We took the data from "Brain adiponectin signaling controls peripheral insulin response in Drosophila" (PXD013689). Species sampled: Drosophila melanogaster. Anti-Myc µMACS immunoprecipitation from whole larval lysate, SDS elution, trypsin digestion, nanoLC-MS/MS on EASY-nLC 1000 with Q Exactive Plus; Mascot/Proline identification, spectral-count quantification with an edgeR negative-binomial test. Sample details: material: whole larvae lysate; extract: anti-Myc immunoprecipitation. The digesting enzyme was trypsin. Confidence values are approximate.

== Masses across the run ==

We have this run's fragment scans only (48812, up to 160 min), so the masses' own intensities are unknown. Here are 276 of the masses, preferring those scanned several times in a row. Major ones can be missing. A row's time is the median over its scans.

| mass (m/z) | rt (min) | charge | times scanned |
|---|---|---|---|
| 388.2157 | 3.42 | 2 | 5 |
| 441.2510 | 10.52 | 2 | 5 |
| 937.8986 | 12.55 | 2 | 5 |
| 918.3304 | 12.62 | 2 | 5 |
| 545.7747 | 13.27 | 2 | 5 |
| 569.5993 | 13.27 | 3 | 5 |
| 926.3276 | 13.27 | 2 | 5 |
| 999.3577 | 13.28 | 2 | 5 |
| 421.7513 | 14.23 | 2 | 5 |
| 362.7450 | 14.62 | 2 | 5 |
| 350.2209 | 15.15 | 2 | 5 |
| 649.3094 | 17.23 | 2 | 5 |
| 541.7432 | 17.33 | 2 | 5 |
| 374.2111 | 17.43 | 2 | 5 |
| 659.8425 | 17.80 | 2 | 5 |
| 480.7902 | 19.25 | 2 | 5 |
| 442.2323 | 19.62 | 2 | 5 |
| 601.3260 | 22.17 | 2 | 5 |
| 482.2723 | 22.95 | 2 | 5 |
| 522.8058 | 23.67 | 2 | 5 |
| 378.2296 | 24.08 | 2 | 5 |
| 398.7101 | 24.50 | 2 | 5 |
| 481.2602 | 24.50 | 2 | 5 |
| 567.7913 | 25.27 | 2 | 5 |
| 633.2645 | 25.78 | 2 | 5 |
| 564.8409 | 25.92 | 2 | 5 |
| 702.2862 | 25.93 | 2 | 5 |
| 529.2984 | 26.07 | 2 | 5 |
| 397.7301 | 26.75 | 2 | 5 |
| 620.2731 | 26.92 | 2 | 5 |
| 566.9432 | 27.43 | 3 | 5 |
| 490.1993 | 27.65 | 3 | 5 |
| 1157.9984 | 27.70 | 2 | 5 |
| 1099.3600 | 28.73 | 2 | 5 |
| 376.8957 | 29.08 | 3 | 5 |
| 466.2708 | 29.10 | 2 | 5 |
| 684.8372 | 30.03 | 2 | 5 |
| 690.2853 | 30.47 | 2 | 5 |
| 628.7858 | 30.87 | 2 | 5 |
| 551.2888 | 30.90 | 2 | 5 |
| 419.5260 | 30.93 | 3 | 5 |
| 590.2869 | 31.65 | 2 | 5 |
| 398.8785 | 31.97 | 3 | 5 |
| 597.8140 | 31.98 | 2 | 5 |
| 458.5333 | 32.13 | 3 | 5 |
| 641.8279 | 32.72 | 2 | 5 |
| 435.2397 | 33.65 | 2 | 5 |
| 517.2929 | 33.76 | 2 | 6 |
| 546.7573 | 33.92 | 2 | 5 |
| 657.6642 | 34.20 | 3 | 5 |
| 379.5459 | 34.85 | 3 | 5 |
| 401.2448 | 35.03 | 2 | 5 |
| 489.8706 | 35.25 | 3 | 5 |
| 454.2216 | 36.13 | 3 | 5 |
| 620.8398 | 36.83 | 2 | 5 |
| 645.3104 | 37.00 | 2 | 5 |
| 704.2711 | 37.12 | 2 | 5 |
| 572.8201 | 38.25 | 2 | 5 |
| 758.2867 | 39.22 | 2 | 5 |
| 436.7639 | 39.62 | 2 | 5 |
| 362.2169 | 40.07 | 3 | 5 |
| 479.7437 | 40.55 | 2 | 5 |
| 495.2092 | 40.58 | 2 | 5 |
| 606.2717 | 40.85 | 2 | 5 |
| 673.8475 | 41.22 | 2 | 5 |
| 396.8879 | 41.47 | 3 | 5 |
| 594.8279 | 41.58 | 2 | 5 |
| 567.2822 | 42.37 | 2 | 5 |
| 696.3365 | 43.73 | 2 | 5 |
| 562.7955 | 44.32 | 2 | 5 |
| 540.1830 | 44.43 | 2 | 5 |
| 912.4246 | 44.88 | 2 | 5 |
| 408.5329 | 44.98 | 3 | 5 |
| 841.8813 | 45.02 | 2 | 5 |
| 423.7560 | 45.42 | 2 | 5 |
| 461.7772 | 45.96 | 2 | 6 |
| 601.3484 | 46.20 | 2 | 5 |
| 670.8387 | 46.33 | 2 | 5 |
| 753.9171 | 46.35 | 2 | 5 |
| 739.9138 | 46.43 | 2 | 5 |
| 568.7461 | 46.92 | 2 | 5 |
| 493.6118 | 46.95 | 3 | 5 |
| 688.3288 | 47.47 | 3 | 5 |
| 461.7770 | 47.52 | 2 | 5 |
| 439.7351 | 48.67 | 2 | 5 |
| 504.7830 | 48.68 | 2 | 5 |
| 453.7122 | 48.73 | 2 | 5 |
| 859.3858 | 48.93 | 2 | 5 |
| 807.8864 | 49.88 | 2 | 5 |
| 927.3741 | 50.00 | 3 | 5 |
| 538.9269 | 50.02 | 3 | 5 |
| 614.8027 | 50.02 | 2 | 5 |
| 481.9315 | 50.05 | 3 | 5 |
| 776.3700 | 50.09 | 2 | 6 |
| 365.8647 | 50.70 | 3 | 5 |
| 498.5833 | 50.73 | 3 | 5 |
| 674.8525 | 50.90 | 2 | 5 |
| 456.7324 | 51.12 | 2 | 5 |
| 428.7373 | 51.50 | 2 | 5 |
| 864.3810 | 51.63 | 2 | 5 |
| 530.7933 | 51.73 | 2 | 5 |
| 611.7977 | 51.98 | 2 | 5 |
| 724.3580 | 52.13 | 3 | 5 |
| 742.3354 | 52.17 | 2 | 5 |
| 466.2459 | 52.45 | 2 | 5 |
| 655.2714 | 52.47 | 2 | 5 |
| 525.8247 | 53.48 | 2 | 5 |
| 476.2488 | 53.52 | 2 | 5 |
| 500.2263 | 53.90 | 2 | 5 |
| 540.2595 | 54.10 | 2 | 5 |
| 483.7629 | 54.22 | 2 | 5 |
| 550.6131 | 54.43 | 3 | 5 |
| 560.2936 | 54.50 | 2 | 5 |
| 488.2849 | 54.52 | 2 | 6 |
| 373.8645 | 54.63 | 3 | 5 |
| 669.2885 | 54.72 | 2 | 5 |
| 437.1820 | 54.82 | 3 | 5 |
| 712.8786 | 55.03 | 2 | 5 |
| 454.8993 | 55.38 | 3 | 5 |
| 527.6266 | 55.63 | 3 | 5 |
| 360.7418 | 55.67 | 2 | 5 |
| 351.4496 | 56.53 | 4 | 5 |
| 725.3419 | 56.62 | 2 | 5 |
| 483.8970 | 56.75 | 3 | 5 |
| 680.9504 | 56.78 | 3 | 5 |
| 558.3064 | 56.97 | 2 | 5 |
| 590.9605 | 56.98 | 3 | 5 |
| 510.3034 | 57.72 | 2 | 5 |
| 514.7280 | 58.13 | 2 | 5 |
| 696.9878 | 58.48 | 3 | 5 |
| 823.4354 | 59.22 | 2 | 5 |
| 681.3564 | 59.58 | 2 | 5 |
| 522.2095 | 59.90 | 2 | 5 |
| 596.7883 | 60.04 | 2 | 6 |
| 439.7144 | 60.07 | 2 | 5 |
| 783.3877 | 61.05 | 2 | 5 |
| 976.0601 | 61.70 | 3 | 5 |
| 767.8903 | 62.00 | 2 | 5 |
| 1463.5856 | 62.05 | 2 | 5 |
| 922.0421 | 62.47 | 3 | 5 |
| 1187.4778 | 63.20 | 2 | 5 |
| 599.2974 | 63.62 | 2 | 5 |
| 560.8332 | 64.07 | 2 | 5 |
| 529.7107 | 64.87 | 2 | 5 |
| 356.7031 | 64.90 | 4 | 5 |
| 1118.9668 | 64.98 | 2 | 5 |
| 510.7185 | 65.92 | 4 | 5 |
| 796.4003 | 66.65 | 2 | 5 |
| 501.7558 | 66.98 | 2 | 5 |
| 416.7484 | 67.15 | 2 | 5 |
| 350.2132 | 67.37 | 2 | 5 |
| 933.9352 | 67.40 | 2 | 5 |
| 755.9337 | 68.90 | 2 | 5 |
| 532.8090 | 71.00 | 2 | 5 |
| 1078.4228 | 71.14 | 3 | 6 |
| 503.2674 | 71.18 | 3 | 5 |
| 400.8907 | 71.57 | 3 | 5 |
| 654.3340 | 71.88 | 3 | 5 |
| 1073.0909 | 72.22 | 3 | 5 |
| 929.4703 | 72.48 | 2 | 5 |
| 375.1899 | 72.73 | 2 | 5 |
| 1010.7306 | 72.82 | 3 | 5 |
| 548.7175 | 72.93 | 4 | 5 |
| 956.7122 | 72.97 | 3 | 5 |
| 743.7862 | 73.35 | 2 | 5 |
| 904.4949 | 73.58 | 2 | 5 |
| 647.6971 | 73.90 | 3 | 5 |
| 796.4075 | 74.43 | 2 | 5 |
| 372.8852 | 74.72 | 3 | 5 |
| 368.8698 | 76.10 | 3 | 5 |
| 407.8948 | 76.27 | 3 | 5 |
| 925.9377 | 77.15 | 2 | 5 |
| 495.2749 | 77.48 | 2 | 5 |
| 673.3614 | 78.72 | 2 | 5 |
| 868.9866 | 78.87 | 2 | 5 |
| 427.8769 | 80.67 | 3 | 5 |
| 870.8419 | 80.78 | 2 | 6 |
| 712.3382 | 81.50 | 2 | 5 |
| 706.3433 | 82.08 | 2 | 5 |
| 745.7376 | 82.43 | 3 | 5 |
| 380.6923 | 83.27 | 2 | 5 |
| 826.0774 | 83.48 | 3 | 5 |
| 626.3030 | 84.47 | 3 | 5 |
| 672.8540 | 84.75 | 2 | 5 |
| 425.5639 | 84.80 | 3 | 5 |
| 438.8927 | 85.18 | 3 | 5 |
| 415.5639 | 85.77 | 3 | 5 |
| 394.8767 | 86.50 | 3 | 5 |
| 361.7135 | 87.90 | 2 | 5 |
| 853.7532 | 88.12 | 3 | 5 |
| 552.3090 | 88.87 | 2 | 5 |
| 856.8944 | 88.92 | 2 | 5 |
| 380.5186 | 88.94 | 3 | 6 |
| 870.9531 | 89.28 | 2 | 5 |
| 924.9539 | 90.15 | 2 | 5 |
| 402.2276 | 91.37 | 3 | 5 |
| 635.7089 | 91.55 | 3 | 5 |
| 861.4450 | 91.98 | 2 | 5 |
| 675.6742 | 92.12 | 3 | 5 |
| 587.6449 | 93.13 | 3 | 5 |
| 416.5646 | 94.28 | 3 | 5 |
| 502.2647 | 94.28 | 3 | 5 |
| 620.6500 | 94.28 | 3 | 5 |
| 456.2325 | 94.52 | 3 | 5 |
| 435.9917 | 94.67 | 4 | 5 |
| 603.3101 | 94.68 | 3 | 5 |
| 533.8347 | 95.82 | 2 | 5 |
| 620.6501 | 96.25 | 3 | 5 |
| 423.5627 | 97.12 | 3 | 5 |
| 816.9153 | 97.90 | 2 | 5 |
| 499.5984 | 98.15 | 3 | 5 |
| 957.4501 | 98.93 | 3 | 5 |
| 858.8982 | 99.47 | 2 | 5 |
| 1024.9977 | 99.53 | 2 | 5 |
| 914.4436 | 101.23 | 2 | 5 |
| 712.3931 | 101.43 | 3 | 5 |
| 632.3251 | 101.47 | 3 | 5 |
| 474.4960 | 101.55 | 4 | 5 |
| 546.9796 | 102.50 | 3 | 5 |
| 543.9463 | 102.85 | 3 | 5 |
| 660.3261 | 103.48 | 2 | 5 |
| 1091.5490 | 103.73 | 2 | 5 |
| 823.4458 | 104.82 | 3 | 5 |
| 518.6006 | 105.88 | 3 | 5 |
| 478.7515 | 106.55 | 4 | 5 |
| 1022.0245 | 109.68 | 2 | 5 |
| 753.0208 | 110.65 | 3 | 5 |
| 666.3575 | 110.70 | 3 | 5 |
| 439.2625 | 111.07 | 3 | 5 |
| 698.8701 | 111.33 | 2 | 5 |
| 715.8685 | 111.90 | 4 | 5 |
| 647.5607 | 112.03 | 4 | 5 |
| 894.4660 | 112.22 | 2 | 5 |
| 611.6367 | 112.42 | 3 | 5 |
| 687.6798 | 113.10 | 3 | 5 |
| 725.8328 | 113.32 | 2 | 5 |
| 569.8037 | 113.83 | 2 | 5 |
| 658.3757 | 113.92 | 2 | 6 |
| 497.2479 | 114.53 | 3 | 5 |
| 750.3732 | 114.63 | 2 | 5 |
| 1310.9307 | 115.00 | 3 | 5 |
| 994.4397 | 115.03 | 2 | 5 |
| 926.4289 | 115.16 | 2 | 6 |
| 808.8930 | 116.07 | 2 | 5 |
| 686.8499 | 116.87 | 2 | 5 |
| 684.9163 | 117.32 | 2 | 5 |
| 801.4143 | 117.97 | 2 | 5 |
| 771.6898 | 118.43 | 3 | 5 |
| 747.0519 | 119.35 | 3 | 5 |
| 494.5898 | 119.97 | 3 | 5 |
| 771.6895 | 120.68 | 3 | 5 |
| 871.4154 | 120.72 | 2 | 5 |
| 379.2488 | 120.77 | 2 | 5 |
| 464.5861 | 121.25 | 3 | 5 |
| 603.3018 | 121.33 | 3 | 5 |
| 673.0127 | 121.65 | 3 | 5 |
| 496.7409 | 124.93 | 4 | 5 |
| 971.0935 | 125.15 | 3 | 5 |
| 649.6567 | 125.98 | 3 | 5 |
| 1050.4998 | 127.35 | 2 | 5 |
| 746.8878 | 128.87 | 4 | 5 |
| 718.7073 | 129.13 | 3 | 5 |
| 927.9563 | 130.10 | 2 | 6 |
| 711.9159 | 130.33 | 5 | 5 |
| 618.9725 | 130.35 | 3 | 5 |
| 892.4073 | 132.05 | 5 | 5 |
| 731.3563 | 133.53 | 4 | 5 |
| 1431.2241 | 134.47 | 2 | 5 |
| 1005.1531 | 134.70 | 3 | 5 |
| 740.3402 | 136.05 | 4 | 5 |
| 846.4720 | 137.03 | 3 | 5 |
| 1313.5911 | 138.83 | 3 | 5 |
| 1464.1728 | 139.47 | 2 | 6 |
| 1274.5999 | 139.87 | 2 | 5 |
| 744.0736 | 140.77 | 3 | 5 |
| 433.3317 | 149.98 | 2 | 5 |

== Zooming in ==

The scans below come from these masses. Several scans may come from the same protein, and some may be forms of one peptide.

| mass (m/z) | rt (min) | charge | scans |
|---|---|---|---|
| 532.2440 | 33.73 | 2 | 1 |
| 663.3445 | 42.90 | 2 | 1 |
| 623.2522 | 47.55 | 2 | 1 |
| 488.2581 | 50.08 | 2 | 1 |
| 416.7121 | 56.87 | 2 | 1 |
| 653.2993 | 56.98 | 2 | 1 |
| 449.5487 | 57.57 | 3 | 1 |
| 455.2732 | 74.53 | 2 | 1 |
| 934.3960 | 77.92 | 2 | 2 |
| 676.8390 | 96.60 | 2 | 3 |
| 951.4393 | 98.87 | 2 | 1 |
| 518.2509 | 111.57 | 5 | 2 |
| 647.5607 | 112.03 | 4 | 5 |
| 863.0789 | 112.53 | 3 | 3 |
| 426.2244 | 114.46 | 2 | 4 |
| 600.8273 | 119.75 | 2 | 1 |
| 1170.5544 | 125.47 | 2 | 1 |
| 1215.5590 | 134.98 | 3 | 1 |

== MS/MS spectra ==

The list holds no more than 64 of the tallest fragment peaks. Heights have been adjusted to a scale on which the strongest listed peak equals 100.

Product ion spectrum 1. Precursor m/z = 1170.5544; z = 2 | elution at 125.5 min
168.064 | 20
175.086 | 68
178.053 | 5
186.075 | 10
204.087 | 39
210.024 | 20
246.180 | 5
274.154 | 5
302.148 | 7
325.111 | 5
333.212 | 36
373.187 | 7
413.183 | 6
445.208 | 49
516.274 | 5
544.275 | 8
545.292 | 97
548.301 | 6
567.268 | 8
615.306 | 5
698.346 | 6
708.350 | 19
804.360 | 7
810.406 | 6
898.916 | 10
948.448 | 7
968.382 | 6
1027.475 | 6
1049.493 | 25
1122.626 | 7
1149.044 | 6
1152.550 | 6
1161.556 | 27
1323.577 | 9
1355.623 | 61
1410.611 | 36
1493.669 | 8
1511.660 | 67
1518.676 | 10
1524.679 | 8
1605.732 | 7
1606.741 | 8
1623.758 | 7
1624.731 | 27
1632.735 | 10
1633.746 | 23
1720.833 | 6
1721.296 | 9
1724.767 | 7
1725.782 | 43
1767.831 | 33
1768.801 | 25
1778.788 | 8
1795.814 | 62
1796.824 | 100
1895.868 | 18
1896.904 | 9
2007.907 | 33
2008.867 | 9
Best candidate: unidentified

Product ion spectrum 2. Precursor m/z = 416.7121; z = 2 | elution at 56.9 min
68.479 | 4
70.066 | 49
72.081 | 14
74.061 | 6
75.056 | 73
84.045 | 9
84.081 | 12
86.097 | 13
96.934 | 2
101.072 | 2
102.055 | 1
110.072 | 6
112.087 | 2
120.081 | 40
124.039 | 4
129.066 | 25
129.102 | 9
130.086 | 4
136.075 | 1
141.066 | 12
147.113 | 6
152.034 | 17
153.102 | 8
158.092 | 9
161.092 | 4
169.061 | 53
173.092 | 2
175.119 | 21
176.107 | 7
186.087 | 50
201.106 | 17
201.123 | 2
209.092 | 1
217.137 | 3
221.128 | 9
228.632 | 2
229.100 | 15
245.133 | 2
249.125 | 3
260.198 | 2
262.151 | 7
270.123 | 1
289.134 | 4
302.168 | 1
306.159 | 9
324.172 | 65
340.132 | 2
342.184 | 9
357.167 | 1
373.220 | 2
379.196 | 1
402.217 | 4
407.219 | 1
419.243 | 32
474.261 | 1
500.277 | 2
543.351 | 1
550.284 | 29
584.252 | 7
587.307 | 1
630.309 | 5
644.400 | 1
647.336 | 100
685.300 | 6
Best candidate: GQPMLMR
Confidence in the match: 90%
Runners-up: none
From: Phenoloxidase 2 (PPO2, Q9V521)
Fragment assignments: 70.066: Imm-P; 84.045: Imm-Q-NH3; 86.097: Imm-L/I; 101.072: Imm-Q; 112.087: Imm-R-NH3; 158.092: a2; 169.061: b2-NH3; 175.119: y1; 186.087: b2; 201.106: PM-CO internal; 217.137: ML-CO internal; 229.100: PM internal; 245.133: ML internal; 289.134: y2-NH3; 306.159: y2; 324.172: y5++; 342.184: PML internal; 402.217: y3-NH3; 419.243: y3; 550.284: y4; 630.309: y5-NH3; 647.336: y5

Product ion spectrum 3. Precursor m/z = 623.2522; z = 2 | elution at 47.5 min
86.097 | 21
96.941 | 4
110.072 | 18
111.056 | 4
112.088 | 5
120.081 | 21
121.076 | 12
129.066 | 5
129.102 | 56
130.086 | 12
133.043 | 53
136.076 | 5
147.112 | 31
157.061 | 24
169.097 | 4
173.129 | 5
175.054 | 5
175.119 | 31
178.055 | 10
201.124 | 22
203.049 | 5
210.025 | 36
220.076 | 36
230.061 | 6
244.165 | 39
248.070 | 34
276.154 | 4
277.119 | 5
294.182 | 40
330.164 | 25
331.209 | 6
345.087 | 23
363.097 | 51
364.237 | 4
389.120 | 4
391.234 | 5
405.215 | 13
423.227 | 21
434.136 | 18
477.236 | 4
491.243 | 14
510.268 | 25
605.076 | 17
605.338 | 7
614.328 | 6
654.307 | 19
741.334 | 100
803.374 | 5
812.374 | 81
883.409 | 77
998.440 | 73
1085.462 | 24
Best candidate: C[+57.0215]SDAASYC[+57.0215]GVR
Confidence in the match: 99%
Runners-up: none
From: Phenoloxidase 2 (PPO2, Q9V521)
Fragment assignments: 112.088: Imm-R-NH3; 133.043: a1; 136.076: Imm-Y; 175.119: y1; 220.076: a2; 230.061: b2-H2O; 248.070: b2; 331.209: y3; 345.087: b3-H2O; 363.097: b3; 434.136: b4; 491.243: y4; 654.307: y5; 741.334: y6; 812.374: y7; 883.409: y8; 998.440: y9; 1085.462: y10

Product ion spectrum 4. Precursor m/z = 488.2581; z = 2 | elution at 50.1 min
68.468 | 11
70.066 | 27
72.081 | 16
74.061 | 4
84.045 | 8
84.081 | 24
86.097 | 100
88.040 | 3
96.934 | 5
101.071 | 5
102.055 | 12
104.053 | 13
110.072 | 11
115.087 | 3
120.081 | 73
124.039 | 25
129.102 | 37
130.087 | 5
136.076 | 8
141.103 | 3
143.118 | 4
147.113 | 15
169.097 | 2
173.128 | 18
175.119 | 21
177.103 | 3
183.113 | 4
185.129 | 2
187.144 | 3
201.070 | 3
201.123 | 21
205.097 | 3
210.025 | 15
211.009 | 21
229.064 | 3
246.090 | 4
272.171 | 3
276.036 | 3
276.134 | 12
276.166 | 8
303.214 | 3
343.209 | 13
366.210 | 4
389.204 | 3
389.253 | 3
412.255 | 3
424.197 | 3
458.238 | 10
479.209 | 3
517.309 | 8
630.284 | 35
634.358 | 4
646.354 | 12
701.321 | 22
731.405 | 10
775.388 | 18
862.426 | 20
Best candidate: LSEEQITR
Confidence in the match: 99%
Runners-up: none
From: Probable ATP-dependent RNA helicase CG8611 (CG8611, Q86B47)
Fragment assignments: 74.061: Imm-T; 84.045: Imm-E-H2O; 86.097: Imm-L/I; 101.071: Imm-Q; 102.055: Imm-E; 173.128: a2; 175.119: y1; 183.113: b2-H2O; 201.123: b2; 276.166: y2; 389.253: y3; 517.309: y4; 646.354: y5; 775.388: y6; 862.426: y7

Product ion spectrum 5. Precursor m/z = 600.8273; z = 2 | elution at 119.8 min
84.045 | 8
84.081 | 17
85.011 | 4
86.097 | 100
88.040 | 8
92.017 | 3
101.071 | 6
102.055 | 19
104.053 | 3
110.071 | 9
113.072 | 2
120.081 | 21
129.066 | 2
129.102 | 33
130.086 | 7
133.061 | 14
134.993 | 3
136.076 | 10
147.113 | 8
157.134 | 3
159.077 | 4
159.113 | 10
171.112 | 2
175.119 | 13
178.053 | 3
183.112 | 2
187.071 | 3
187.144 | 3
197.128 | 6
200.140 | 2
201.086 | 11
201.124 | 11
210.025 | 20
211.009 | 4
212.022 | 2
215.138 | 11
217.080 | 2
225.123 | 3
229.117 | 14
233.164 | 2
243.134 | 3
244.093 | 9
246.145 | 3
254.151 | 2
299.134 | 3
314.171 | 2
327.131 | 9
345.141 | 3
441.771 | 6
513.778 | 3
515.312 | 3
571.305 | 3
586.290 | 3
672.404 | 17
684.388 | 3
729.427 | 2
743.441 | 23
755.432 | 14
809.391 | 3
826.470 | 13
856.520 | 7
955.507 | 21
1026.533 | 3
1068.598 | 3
Best candidate: unassigned

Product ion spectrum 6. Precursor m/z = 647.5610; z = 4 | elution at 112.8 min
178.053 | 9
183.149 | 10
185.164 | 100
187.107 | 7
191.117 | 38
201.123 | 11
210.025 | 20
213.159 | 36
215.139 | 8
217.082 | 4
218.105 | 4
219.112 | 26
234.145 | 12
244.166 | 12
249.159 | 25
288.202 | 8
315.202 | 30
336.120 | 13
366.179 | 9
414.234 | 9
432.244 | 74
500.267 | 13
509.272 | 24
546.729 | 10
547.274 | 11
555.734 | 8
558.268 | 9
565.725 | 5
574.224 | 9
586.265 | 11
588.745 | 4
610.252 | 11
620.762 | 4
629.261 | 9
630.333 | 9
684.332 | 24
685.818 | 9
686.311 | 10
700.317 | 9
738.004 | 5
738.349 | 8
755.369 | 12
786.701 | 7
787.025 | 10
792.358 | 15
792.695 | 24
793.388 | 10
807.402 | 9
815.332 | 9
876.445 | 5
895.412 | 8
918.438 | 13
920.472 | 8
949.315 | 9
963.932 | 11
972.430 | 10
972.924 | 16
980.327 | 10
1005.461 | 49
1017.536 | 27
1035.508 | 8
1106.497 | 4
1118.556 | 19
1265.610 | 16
Best candidate: VLYGDLHNN[+0.9840]GHTFISYAHDPTSK
Confidence in the match: 75%
Runners-up: VLYGDLHN[+0.9840]NGHTFISYAHDPTSK [15%]
The fragments leave the site open.
From: Phenoloxidase 2 (PPO2, Q9V521)
Fragment assignments, assuming the first: 185.164: a2; 201.123: IS internal; 213.159: b2; 234.145: y2; 336.120: YGD internal; 366.179: DLH internal; 414.234: y4-H2O; 432.244: y4; 547.274: y5; 684.332: y6; 738.004: y20+++; 738.349: y7-NH3; 755.369: y7; 792.358: y21+++; 792.695: y21+++ iso1; 895.412: y16++; 918.438: y8; 963.932: y17++; 1005.461: y9; 1106.497: y20++; 1118.556: y10; 1265.610: y11

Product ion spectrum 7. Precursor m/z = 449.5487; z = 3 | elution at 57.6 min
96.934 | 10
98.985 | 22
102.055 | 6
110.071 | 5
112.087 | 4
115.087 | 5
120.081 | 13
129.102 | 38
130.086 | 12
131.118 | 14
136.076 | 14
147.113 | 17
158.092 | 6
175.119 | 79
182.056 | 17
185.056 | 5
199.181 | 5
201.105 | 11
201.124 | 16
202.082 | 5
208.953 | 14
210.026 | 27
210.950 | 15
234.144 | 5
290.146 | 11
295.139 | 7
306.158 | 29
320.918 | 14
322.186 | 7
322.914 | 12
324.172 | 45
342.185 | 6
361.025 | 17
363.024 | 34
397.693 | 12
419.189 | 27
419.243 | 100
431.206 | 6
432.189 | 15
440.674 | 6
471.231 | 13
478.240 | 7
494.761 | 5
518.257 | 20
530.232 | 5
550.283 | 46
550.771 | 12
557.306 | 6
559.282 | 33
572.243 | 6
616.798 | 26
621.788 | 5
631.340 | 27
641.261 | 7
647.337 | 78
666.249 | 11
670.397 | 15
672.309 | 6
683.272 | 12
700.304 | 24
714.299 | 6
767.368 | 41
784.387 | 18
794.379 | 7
Against scan 2, the neutral mass is about 514.21 Da heavier. Shared peaks include that scan's y1, y2, y3, y4, y5 and y5++. Moved by the same mass: that scan's b2 to 700.304 (b6 here).
Best candidate: NDERGQPMLMR
Confidence in the match: 99%
Runners-up: none
From: Phenoloxidase 2 (PPO2, Q9V521)
Fragment assignments: 102.055: Imm-E; 112.087: Imm-R-NH3; 158.092: y1-NH3; 175.119: y1; 202.082: a2; 306.158: y2; 324.172: y5++; 342.185: PML internal; 419.243: y3; 471.231: ERGQ internal; 494.761: y8++; 550.283: y4; 550.771: y9-NH3++; 559.282: y9++; 572.243: b5; 616.798: y10++; 647.337: y5; 672.309: a6; 683.272: b6-NH3; 700.304: b6

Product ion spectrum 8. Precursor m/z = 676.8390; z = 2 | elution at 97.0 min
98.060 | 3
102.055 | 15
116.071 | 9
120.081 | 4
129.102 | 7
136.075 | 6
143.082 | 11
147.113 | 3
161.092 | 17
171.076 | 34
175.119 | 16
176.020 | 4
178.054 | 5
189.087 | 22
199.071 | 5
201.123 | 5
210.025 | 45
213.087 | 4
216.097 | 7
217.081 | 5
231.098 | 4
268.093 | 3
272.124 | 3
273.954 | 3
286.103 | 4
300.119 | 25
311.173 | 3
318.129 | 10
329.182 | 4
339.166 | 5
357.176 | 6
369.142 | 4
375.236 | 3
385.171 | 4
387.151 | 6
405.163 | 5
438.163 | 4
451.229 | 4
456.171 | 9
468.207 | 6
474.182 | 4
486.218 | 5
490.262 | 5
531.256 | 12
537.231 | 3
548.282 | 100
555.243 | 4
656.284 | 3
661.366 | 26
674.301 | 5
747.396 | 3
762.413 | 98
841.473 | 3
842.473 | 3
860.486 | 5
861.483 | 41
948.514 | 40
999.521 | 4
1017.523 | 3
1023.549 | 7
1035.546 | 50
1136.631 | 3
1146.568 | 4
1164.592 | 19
Best candidate: STESSVTIPFER
Confidence in the match: 99%
Runners-up: none
From: Phenoloxidase 2 (PPO2, Q9V521) (or a close relative)
Fragment assignments: 102.055: Imm-E; 120.081: Imm-F; 161.092: a2; 171.076: b2-H2O; 175.119: y1; 189.087: b2; 199.071: ES-H2O internal; 201.123: VT internal; 213.087: TE-H2O internal; 217.081: ES internal; 231.098: TE internal; 300.119: b3-H2O; 318.129: b3; 387.151: b4-H2O; 405.163: b4; 451.229: y3; 474.182: b5-H2O; 531.256: y4-NH3; 548.282: y4; 661.366: y5; 674.301: b7-H2O; 762.413: y6; 861.483: y7; 948.514: y8; 1035.546: y9; 1146.568: y10-H2O; 1164.592: y10

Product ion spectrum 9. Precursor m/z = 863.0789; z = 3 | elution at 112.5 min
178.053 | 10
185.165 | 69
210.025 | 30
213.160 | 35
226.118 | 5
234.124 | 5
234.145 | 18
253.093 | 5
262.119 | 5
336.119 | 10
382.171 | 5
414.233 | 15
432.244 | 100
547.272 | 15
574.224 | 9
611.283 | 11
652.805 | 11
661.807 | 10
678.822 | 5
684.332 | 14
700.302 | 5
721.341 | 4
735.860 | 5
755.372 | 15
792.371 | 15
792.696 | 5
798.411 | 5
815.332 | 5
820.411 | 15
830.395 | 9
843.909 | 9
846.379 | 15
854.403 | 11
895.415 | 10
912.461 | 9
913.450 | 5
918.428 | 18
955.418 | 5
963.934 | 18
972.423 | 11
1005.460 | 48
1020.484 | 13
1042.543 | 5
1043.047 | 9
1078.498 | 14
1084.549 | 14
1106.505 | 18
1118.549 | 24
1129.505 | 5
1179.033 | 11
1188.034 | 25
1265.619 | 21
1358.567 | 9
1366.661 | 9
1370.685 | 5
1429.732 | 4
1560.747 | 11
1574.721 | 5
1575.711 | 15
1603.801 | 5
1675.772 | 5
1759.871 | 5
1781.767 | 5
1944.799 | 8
Best candidate: VLYGDLHNN[+0.9840]GHTFISYAHDPTSK
Confidence in the match: 95%
Runners-up: none
From: Phenoloxidase 2 (PPO2, Q9V521)
Fragment assignments: 185.165: a2; 213.160: b2; 234.145: y2; 253.093: HD internal; 336.119: YGD internal; 414.233: y4-H2O; 432.244: y4; 547.272: y5; 611.283: b11++; 652.805: b12-H2O++; 661.807: b12++; 684.332: y6; 755.372: y7; 798.411: b7; 895.415: y16++; 912.461: b8; 918.428: y8; 955.418: y17-NH3++; 963.934: y17++; 1005.460: y9; 1020.484: y18++; 1078.498: b19++; 1106.505: y20++; 1118.549: y10; 1179.033: y21-H2O++; 1188.034: y21++; 1265.619: y11; 1366.661: y12; 1560.747: y14; 1675.772: y15

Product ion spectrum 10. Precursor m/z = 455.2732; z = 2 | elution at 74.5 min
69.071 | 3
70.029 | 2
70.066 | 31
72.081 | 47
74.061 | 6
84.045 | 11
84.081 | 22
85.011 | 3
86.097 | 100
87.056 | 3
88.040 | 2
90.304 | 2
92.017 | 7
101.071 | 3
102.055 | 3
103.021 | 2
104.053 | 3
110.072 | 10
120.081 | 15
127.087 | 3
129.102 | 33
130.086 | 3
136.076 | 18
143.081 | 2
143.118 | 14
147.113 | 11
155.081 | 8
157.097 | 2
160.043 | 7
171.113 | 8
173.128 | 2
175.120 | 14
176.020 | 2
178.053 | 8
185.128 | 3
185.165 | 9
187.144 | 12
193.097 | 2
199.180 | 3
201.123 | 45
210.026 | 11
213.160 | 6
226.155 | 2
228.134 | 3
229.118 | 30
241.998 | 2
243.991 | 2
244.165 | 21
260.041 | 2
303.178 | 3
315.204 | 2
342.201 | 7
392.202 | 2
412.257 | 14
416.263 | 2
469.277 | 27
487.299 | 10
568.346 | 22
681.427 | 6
Best candidate: DLIVGPPAK
Confidence in the match: 95%
Runners-up: none
From: LD30416p (l(2)05287, Q95RG7)
Fragment assignments: 70.066: Imm-P; 72.081: Imm-V; 84.081: Imm-K-NH3; 86.097: Imm-L/I; 88.040: a1; 127.087: GP-CO internal; 129.102: y1-H2O; 130.086: y1-NH3; 147.113: y1; 155.081: GP internal; 157.097: VG internal; 185.165: IV-CO internal; 201.123: a2; 213.160: IV internal; 229.118: b2; 315.204: y3; 342.201: b3; 412.257: y4; 469.277: y5; 568.346: y6; 681.427: y7

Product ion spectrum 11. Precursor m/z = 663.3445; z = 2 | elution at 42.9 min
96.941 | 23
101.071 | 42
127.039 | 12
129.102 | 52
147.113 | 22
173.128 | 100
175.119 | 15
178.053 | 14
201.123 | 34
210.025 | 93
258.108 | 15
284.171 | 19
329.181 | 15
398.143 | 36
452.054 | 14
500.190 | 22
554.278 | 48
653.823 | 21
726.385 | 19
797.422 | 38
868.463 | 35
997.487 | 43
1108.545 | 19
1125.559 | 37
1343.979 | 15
Best candidate: TVQEAASNLQHK
Confidence in the match: 99%
Runners-up: none
From: Probable ATP-dependent RNA helicase CG8611 (CG8611, Q86B47)
Fragment assignments: 101.071: Imm-Q; 129.102: y1-H2O; 147.113: y1; 173.128: a2; 201.123: b2; 258.108: QE internal; 284.171: y2; 329.181: b3; 554.278: y10-H2O++; 726.385: y6; 797.422: y7; 868.463: y8; 1108.545: y10-NH3; 1125.559: y10

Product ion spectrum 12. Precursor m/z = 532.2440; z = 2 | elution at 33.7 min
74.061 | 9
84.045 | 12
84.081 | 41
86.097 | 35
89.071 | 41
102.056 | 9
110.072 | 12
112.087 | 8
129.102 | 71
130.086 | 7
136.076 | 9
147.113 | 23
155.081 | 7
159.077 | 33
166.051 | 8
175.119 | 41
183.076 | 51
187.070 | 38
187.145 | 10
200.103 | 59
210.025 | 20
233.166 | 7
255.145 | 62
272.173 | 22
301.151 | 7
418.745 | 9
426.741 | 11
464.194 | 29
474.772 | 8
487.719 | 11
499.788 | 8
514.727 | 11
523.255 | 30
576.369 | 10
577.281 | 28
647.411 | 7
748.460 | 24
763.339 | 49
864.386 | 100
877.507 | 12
Best candidate: AQTGELC[+57.0215]ER
Confidence in the match: 99%
Runners-up: none
From: GH21273p (BEST:LD29996, Q9VNA3)
Fragment assignments: 74.061: Imm-T; 84.045: Imm-E-H2O; 86.097: Imm-L/I; 102.056: Imm-E; 112.087: Imm-R-NH3; 159.077: TG internal; 175.119: y1; 183.076: b2-NH3; 187.070: GE internal; 200.103: b2; 301.151: b3; 464.194: y3; 487.719: y8-H2O++; 577.281: y4; 763.339: y6; 864.386: y7

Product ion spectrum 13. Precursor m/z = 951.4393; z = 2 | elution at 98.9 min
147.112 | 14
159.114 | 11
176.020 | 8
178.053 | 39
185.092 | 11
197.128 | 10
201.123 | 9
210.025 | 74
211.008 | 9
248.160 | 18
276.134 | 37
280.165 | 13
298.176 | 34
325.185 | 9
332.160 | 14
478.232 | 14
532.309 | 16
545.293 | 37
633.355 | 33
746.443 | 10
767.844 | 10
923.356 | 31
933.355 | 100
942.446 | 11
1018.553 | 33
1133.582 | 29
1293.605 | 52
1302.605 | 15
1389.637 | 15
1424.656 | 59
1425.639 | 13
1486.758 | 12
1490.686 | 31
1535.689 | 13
Best candidate: TTFQMC[+57.0215]DGTNLTGQVTK
Confidence in the match: 99%
Runners-up: none
From: GEO07612p1 (Dmel\CG13311, Q9VSQ3)
Fragment assignments: 147.112: y1; 185.092: b2-H2O; 201.123: VT internal; 248.160: y2; 276.134: FQ internal; 332.160: b3-H2O; 478.232: b4; 532.309: y5; 633.355: y6; 746.443: y7; 767.844: y14-H2O++; 923.356: b8-H2O; 942.446: p-H2O++; 1018.553: y10; 1133.582: y11; 1293.605: y12; 1424.656: y13; 1535.689: y14-NH3

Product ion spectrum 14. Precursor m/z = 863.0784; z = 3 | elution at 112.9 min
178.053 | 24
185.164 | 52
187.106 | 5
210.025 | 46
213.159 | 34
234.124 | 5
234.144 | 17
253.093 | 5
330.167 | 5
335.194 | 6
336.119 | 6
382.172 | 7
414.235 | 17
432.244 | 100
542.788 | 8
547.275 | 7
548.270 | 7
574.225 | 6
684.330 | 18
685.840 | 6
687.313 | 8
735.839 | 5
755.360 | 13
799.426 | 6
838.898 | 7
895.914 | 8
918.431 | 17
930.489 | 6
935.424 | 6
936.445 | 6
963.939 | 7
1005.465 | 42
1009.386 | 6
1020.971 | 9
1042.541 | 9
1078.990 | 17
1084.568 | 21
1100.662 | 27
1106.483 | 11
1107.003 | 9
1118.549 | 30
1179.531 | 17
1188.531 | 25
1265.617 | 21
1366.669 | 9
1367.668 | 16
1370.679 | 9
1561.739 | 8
Same precursor as scan 9 and at about the same time. The peaks in common include that scan's y6, y7, y8, y9, y10, y11, y12 and y17++.
Best candidate: VLYGDLHNN[+0.9840]GHTFISYAHDPTSK
Confidence in the match: 75%
Runners-up: VLYGDLHN[+0.9840]NGHTFISYAHDPTSK [15%]
From: Phenoloxidase 2 (PPO2, Q9V521)
Fragment assignments, assuming the first: 185.164: a2; 213.159: b2; 234.144: y2; 253.093: HD internal; 335.194: y3; 336.119: YGD internal; 414.235: y4-H2O; 432.244: y4; 547.275: y5; 548.270: b5; 684.330: y6; 755.360: y7; 918.431: y8; 963.939: y17++; 1005.465: y9; 1020.971: b18++; 1118.549: y10; 1179.531: y21-NH3++; 1265.617: y11; 1366.669: y12

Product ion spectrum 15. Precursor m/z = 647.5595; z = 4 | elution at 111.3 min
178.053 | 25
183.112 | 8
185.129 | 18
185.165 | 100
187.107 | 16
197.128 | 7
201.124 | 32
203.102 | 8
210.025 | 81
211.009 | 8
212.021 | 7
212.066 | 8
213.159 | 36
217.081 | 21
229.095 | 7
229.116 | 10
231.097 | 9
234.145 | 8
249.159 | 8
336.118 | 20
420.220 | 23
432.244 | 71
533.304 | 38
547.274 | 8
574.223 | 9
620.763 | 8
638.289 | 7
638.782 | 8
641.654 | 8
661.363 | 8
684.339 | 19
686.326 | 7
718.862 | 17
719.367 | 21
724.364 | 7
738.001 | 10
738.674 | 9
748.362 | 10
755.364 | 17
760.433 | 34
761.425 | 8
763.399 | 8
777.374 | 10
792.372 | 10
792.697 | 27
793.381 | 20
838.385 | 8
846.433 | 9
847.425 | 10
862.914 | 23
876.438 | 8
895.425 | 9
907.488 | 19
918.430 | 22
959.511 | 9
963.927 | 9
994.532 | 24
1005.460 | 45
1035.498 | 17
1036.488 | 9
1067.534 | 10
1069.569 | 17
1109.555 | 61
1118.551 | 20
Same neutral mass as scan 9, at another charge. Recurring here: scan 9's y5, y6, y7, y8, y9, y10, y16++ and y17++.
Best candidate: VLYGDLHNN[+0.9840]GHTFISYAHDPTSK
Confidence in the match: 90%
Runners-up: none
From: Phenoloxidase 2 (PPO2, Q9V521)
Fragment assignments: 185.165: a2; 213.159: b2; 234.145: y2; 336.118: YGD internal; 432.244: y4; 547.274: y5; 661.363: b6; 684.339: y6; 738.001: y20+++; 755.364: y7; 792.372: y21+++; 838.385: y15++; 895.425: y16++; 918.430: y8; 963.927: y17++; 1005.460: y9; 1118.551: y10

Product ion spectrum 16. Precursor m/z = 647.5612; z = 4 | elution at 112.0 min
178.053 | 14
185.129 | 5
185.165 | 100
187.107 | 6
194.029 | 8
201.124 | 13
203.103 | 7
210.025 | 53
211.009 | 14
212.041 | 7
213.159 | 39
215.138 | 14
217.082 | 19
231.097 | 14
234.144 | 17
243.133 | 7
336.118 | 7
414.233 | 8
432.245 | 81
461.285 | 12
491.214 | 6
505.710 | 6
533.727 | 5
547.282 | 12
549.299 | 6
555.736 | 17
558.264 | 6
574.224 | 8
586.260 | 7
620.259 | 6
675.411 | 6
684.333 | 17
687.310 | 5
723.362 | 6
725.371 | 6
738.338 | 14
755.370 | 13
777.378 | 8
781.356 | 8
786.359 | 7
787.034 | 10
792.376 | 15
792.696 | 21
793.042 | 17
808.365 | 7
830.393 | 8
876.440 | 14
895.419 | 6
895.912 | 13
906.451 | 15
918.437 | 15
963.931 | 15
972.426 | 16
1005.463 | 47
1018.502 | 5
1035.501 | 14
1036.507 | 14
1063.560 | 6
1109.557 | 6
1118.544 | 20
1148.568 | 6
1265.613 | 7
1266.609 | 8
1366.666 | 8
The same neutral mass as scan 9, at another charge. The peaks in common include that scan's y7, y8, y9, y10, y11, y12, y16++ and y17++.
Best candidate: VLYGDLHNN[+0.9840]GHTFISYAHDPTSK
Confidence in the match: 80%
Runners-up: VLYGDLHN[+0.9840]NGHTFISYAHDPTSK [15%]
The fragments leave the site open.
From: Phenoloxidase 2 (PPO2, Q9V521)
Fragment assignments, assuming the first: 185.165: a2; 201.124: IS internal; 213.159: b2; 234.144: y2; 336.118: YGD internal; 414.233: y4-H2O; 432.245: y4; 684.333: y6; 738.338: y7-NH3; 755.370: y7; 895.419: y16++; 918.437: y8; 963.931: y17++; 1005.463: y9; 1118.544: y10; 1265.613: y11; 1266.609: y11 iso1; 1366.666: y12

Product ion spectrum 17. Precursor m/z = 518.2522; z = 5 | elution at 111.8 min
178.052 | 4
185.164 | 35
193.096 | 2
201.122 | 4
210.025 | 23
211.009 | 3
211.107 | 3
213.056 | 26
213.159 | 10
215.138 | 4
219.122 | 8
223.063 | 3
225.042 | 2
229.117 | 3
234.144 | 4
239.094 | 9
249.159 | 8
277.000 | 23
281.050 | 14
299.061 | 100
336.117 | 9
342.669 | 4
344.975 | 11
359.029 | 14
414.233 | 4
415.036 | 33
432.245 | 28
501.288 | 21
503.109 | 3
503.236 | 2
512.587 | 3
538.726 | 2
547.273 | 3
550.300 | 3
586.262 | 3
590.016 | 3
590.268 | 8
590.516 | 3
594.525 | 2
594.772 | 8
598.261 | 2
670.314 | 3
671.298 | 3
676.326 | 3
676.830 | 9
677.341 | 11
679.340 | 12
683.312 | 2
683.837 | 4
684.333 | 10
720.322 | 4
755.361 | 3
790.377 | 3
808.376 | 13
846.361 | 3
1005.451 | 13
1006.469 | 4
Best candidate: VLYGDLHNN[+0.9840]GHTFISYAHDPTSK
Confidence in the match: 50%
Runners-up: VLYGDLHNNGHTFISYAHDPTSK with an M+1 precursor [30%]; VLYGDLHN[+0.9840]NGHTFISYAHDPTSK [10%]
Deamidation and a 13C precursor both add about 1 Da.
From: Phenoloxidase 2 (PPO2, Q9V521)
Fragment assignments, assuming the first: 185.164: a2; 213.159: b2; 234.144: y2; 336.117: YGD internal; 342.669: y6++; 414.233: y4-H2O; 432.245: y4; 503.236: y9++; 547.273: y5; 683.837: y12++; 684.333: y6; 755.361: y7; 1005.451: y9

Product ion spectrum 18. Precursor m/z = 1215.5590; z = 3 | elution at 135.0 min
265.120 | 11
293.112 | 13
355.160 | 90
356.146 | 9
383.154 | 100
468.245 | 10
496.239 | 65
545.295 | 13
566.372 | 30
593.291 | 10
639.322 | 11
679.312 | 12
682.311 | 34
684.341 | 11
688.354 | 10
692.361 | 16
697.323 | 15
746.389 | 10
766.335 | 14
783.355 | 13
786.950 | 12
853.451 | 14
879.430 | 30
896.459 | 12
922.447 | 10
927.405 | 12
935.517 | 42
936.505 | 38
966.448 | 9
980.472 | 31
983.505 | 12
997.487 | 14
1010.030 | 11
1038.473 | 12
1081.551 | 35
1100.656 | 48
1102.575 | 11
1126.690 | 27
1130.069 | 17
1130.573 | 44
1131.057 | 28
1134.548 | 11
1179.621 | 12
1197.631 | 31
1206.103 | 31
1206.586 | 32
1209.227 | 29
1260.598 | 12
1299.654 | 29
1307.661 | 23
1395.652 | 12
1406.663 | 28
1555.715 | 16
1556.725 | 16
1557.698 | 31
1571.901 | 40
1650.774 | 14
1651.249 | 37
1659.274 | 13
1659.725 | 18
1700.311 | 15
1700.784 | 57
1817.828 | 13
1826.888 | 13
Best candidate: NLDANRPAAGTPEELEFN[+0.9840]FC[+57.0215]GC[+57.0215]GWPNHMLVPK with an M+2 precursor
Confidence in the match: 55%
Runners-up: NLDANRPAAGTPEELEFNFC[+57.0215]GC[+57.0215]GWPNHMLVPK with an M+3 precursor [10%]; none of these [35%]
Deamidation and a 13C precursor both add about 1 Da.
From: Phenoloxidase 2 (PPO2, Q9V521), if the peptide is right
Fragment assignments, assuming the first: 684.341: b6; 935.517: y8; 980.472: b10; 1038.473: y17-H2O++; 1081.551: b11; 1209.227: p-NH3+++; 1307.661: b13; 1395.652: y12; 1555.715: y13; 1556.725: y13 iso1; 1650.774: y29++; 1817.828: y15

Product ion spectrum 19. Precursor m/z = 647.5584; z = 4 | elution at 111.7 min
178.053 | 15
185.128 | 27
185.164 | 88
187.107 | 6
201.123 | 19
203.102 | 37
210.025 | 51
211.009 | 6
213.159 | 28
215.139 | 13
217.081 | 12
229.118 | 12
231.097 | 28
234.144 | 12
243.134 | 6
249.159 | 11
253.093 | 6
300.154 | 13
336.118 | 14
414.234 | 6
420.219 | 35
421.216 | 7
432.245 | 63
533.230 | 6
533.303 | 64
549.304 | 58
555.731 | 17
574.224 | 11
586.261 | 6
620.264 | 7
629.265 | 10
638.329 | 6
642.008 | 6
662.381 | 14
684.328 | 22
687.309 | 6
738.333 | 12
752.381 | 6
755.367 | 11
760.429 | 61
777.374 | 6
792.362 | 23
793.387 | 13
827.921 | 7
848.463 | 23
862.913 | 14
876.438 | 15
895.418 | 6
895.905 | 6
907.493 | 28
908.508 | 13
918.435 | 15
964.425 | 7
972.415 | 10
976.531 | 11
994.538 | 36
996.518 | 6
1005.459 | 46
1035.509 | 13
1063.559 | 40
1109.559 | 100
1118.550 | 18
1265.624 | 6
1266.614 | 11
The same precursor as scan 15 and at about the same time. Recurring here: that scan's y4, y6, y7, y8, y9, y10, y16++ and y21+++.
Best candidate: VLYGDLHNN[+0.9840]GHTFISYAHDPTSK
Confidence in the match: 75%
Runners-up: VLYGDLHN[+0.9840]NGHTFISYAHDPTSK [15%]; none of these [10%]
The fragments leave the site open.
From: Phenoloxidase 2 (PPO2, Q9V521)
Fragment assignments, assuming the first: 185.164: a2; 213.159: b2; 234.144: y2; 336.118: YGD internal; 414.234: y4-H2O; 432.245: y4; 684.328: y6; 738.333: y7-NH3; 755.367: y7; 792.362: y21+++; 895.418: y16++; 918.435: y8; 1005.459: y9; 1118.550: y10; 1265.624: y11

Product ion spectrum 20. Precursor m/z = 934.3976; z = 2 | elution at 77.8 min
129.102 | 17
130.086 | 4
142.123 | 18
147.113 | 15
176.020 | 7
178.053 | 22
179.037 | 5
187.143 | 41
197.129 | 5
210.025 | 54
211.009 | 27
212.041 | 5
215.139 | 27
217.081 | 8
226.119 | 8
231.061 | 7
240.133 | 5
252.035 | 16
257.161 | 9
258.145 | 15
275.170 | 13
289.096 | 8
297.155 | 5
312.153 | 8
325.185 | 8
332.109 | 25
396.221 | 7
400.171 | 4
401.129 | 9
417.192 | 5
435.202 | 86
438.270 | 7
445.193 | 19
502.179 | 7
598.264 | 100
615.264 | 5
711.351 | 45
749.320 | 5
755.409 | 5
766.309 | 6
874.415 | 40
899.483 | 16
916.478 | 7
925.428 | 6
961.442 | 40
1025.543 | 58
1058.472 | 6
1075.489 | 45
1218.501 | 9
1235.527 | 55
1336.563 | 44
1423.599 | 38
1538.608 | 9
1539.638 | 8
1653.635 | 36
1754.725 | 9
Best candidate: ITDDSTC[+57.0215]NSYLYC[+57.0215]QK
Confidence in the match: 99%
Runners-up: none
From: IP10546p (Dmel\CG13075, Q9VUX8)
Fragment assignments: 129.102: y1-H2O; 130.086: y1-NH3; 147.113: y1; 187.143: a2; 197.129: b2-H2O; 215.139: b2; 217.081: TD internal; 231.061: DD internal; 257.161: y2-H2O; 258.145: y2-NH3; 275.170: y2; 289.096: C[+57.0215]Q internal; 312.153: b3-H2O; 332.109: TDD internal; 417.192: y3-H2O; 435.202: y3; 445.193: b4; 598.264: y4; 615.264: b6-H2O; 711.351: y5; 874.415: y6; 961.442: y7; 1058.472: y8-NH3; 1075.489: y8; 1218.501: y9-NH3; 1235.527: y9; 1336.563: y10; 1423.599: y11; 1538.608: y12; 1653.635: y13

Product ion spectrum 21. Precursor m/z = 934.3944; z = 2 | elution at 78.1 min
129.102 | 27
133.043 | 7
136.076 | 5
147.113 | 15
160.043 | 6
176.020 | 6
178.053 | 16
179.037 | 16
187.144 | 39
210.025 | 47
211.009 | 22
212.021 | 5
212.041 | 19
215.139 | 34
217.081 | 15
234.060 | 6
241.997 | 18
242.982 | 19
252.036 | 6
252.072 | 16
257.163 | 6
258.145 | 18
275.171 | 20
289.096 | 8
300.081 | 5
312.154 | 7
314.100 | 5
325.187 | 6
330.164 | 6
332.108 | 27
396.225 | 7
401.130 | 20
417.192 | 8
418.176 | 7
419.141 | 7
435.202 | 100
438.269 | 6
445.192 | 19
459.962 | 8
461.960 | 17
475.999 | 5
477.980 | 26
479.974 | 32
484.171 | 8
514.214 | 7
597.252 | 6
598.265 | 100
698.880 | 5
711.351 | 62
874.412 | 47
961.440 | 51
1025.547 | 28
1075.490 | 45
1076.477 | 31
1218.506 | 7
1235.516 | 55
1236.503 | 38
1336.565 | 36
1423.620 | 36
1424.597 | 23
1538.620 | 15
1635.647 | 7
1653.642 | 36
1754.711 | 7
The same precursor as scan 20 and at about the same time. Recurring here: that scan's y5, y6, y7, y8, y9, y10, y12 and y13.
Best candidate: ITDDSTC[+57.0215]NSYLYC[+57.0215]QK
Confidence in the match: 99%
Runners-up: none
From: IP10546p (Dmel\CG13075, Q9VUX8)
Fragment assignments: 129.102: y1-H2O; 133.043: Imm-C(cam); 136.076: Imm-Y; 147.113: y1; 187.144: a2; 215.139: b2; 217.081: TD internal; 257.163: y2-H2O; 258.145: y2-NH3; 275.171: y2; 289.096: C[+57.0215]Q internal; 312.154: b3-H2O; 314.100: TDD-H2O internal; 330.164: b3; 332.108: TDD internal; 417.192: y3-H2O; 418.176: y3-NH3; 419.141: TDDS internal; 435.202: y3; 445.192: b4; 514.214: b5-H2O; 598.265: y4; 711.351: y5; 874.412: y6; 961.440: y7; 1075.490: y8; 1235.516: y9; 1336.565: y10; 1538.620: y12; 1635.647: y13-H2O; 1653.642: y13; 1754.711: y14

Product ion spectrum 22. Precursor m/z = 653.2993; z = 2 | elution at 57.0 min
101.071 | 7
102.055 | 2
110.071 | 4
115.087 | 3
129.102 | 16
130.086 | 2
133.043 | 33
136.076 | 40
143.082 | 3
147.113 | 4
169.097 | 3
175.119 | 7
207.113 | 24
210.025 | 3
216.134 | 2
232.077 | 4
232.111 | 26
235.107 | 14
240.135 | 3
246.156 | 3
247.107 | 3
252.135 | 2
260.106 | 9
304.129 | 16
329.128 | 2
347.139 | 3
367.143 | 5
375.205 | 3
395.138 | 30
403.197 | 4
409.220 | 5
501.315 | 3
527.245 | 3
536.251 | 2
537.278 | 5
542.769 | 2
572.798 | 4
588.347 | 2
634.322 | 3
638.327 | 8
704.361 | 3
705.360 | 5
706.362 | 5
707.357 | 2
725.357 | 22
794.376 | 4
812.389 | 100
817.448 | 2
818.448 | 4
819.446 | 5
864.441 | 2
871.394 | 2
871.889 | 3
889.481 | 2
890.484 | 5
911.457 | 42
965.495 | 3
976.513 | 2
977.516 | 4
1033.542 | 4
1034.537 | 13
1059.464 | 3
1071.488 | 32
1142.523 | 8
Best candidate: YAC[+57.0215]VSSTQYAR
Confidence in the match: 99%
Runners-up: none
From: IP10546p (Dmel\CG13075, Q9VUX8)
Fragment assignments: 101.071: Imm-Q; 133.043: Imm-C(cam); 136.076: Imm-Y; 175.119: y1; 207.113: a2; 232.077: AC[+57.0215] internal; 232.111: C[+57.0215]V-CO internal; 235.107: b2; 246.156: y2; 260.106: C[+57.0215]V internal; 329.128: C[+57.0215]VS-H2O internal; 347.139: C[+57.0215]VS internal; 367.143: a3; 395.138: b3; 409.220: y3; 527.245: y9-H2O++; 536.251: y9++; 537.278: y4; 638.327: y5; 725.357: y6; 794.376: y7-H2O; 812.389: y7; 911.457: y8; 1071.488: y9; 1142.523: y10

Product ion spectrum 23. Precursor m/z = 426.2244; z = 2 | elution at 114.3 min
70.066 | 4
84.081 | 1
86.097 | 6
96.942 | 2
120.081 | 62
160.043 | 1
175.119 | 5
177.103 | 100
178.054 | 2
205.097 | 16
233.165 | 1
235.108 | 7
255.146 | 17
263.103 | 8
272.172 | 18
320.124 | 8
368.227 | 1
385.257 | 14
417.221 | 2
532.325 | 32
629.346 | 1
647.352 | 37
Best candidate: GFDFLPR
Confidence in the match: 99%
Runners-up: none
From: Phenoloxidase 2 (PPO2, Q9V521)
Fragment assignments: 70.066: Imm-P; 86.097: Imm-L/I; 120.081: Imm-F; 175.119: y1; 177.103: a2; 205.097: b2; 235.108: FD-CO internal; 255.146: y2-NH3; 263.103: FD internal; 272.172: y2; 320.124: b3; 368.227: y3-NH3; 385.257: y3; 417.221: p-H2O++; 532.325: y4; 629.346: y5-H2O; 647.352: y5

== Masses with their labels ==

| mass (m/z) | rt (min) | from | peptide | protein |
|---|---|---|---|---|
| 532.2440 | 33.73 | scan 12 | AQTGELC[+57.0215]ER | GH21273p (Q9VNA3) |
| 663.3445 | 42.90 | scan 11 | TVQEAASNLQHK | CG8611 |
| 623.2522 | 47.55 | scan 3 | C[+57.0215]SDAASYC[+57.0215]GVR | PPO2 |
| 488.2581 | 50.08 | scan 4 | LSEEQITR | CG8611 |
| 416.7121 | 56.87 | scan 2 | GQPMLMR | PPO2 |
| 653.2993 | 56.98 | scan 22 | YAC[+57.0215]VSSTQYAR | IP10546p (Q9VUX8) |
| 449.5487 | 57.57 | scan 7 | NDERGQPMLMR | PPO2 |
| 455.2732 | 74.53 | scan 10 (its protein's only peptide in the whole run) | DLIVGPPAK | LD30416p (Q95RG7) (rests on one peptide) |
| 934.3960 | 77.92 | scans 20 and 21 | ITDDSTC[+57.0215]NSYLYC[+57.0215]QK | IP10546p (Q9VUX8) |
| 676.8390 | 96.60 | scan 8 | STESSVTIPFER | PPO2 (or a close relative) |
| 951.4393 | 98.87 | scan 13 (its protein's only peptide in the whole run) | TTFQMC[+57.0215]DGTNLTGQVTK | GEO07612p1 (Q9VSQ3) (rests on one peptide) |
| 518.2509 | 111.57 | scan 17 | VLYGDLHNN[+0.9840]GHTFISYAHDPTSK (uncertain) | PPO2 |
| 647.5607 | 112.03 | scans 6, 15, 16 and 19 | VLYGDLHNN[+0.9840]GHTFISYAHDPTSK | PPO2 |
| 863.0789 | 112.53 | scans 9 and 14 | VLYGDLHNN[+0.9840]GHTFISYAHDPTSK | PPO2 |
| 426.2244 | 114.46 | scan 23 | GFDFLPR | PPO2 |
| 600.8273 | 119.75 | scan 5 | unlabelled | - |
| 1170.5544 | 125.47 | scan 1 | unlabelled | - |
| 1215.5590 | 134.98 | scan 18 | NLDANRPAAGTPEELEFN[+0.9840]FC[+57.0215]GC[+57.0215]GWPNHMLVPK with an M+2 precursor (uncertain) | PPO2, if the peptide is right |

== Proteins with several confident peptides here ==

- Scans 2, 3, 6, 7, 8, 9, 14, 15, 16, 17, 19 and 23: 6 peptides of Phenoloxidase 2 (PPO2, Q9V521). These scans cover residues 359-381, 463-469, 510-520, 547-558 and 623-633 of its 684 residues. 1 of the peptides could also come from a close relative. Scan 18 may belong here too.
- Scans 4 and 11: 2 peptides of Probable ATP-dependent RNA helicase CG8611 (CG8611, Q86B47). These scans cover residues 159-166 and 797-808 of its 975 residues.
- Scans 20, 21 and 22: 2 peptides of IP10546p (Dmel\CG13075, Q9VUX8). These scans cover residues 101-111 and 203-217 of its 339 residues.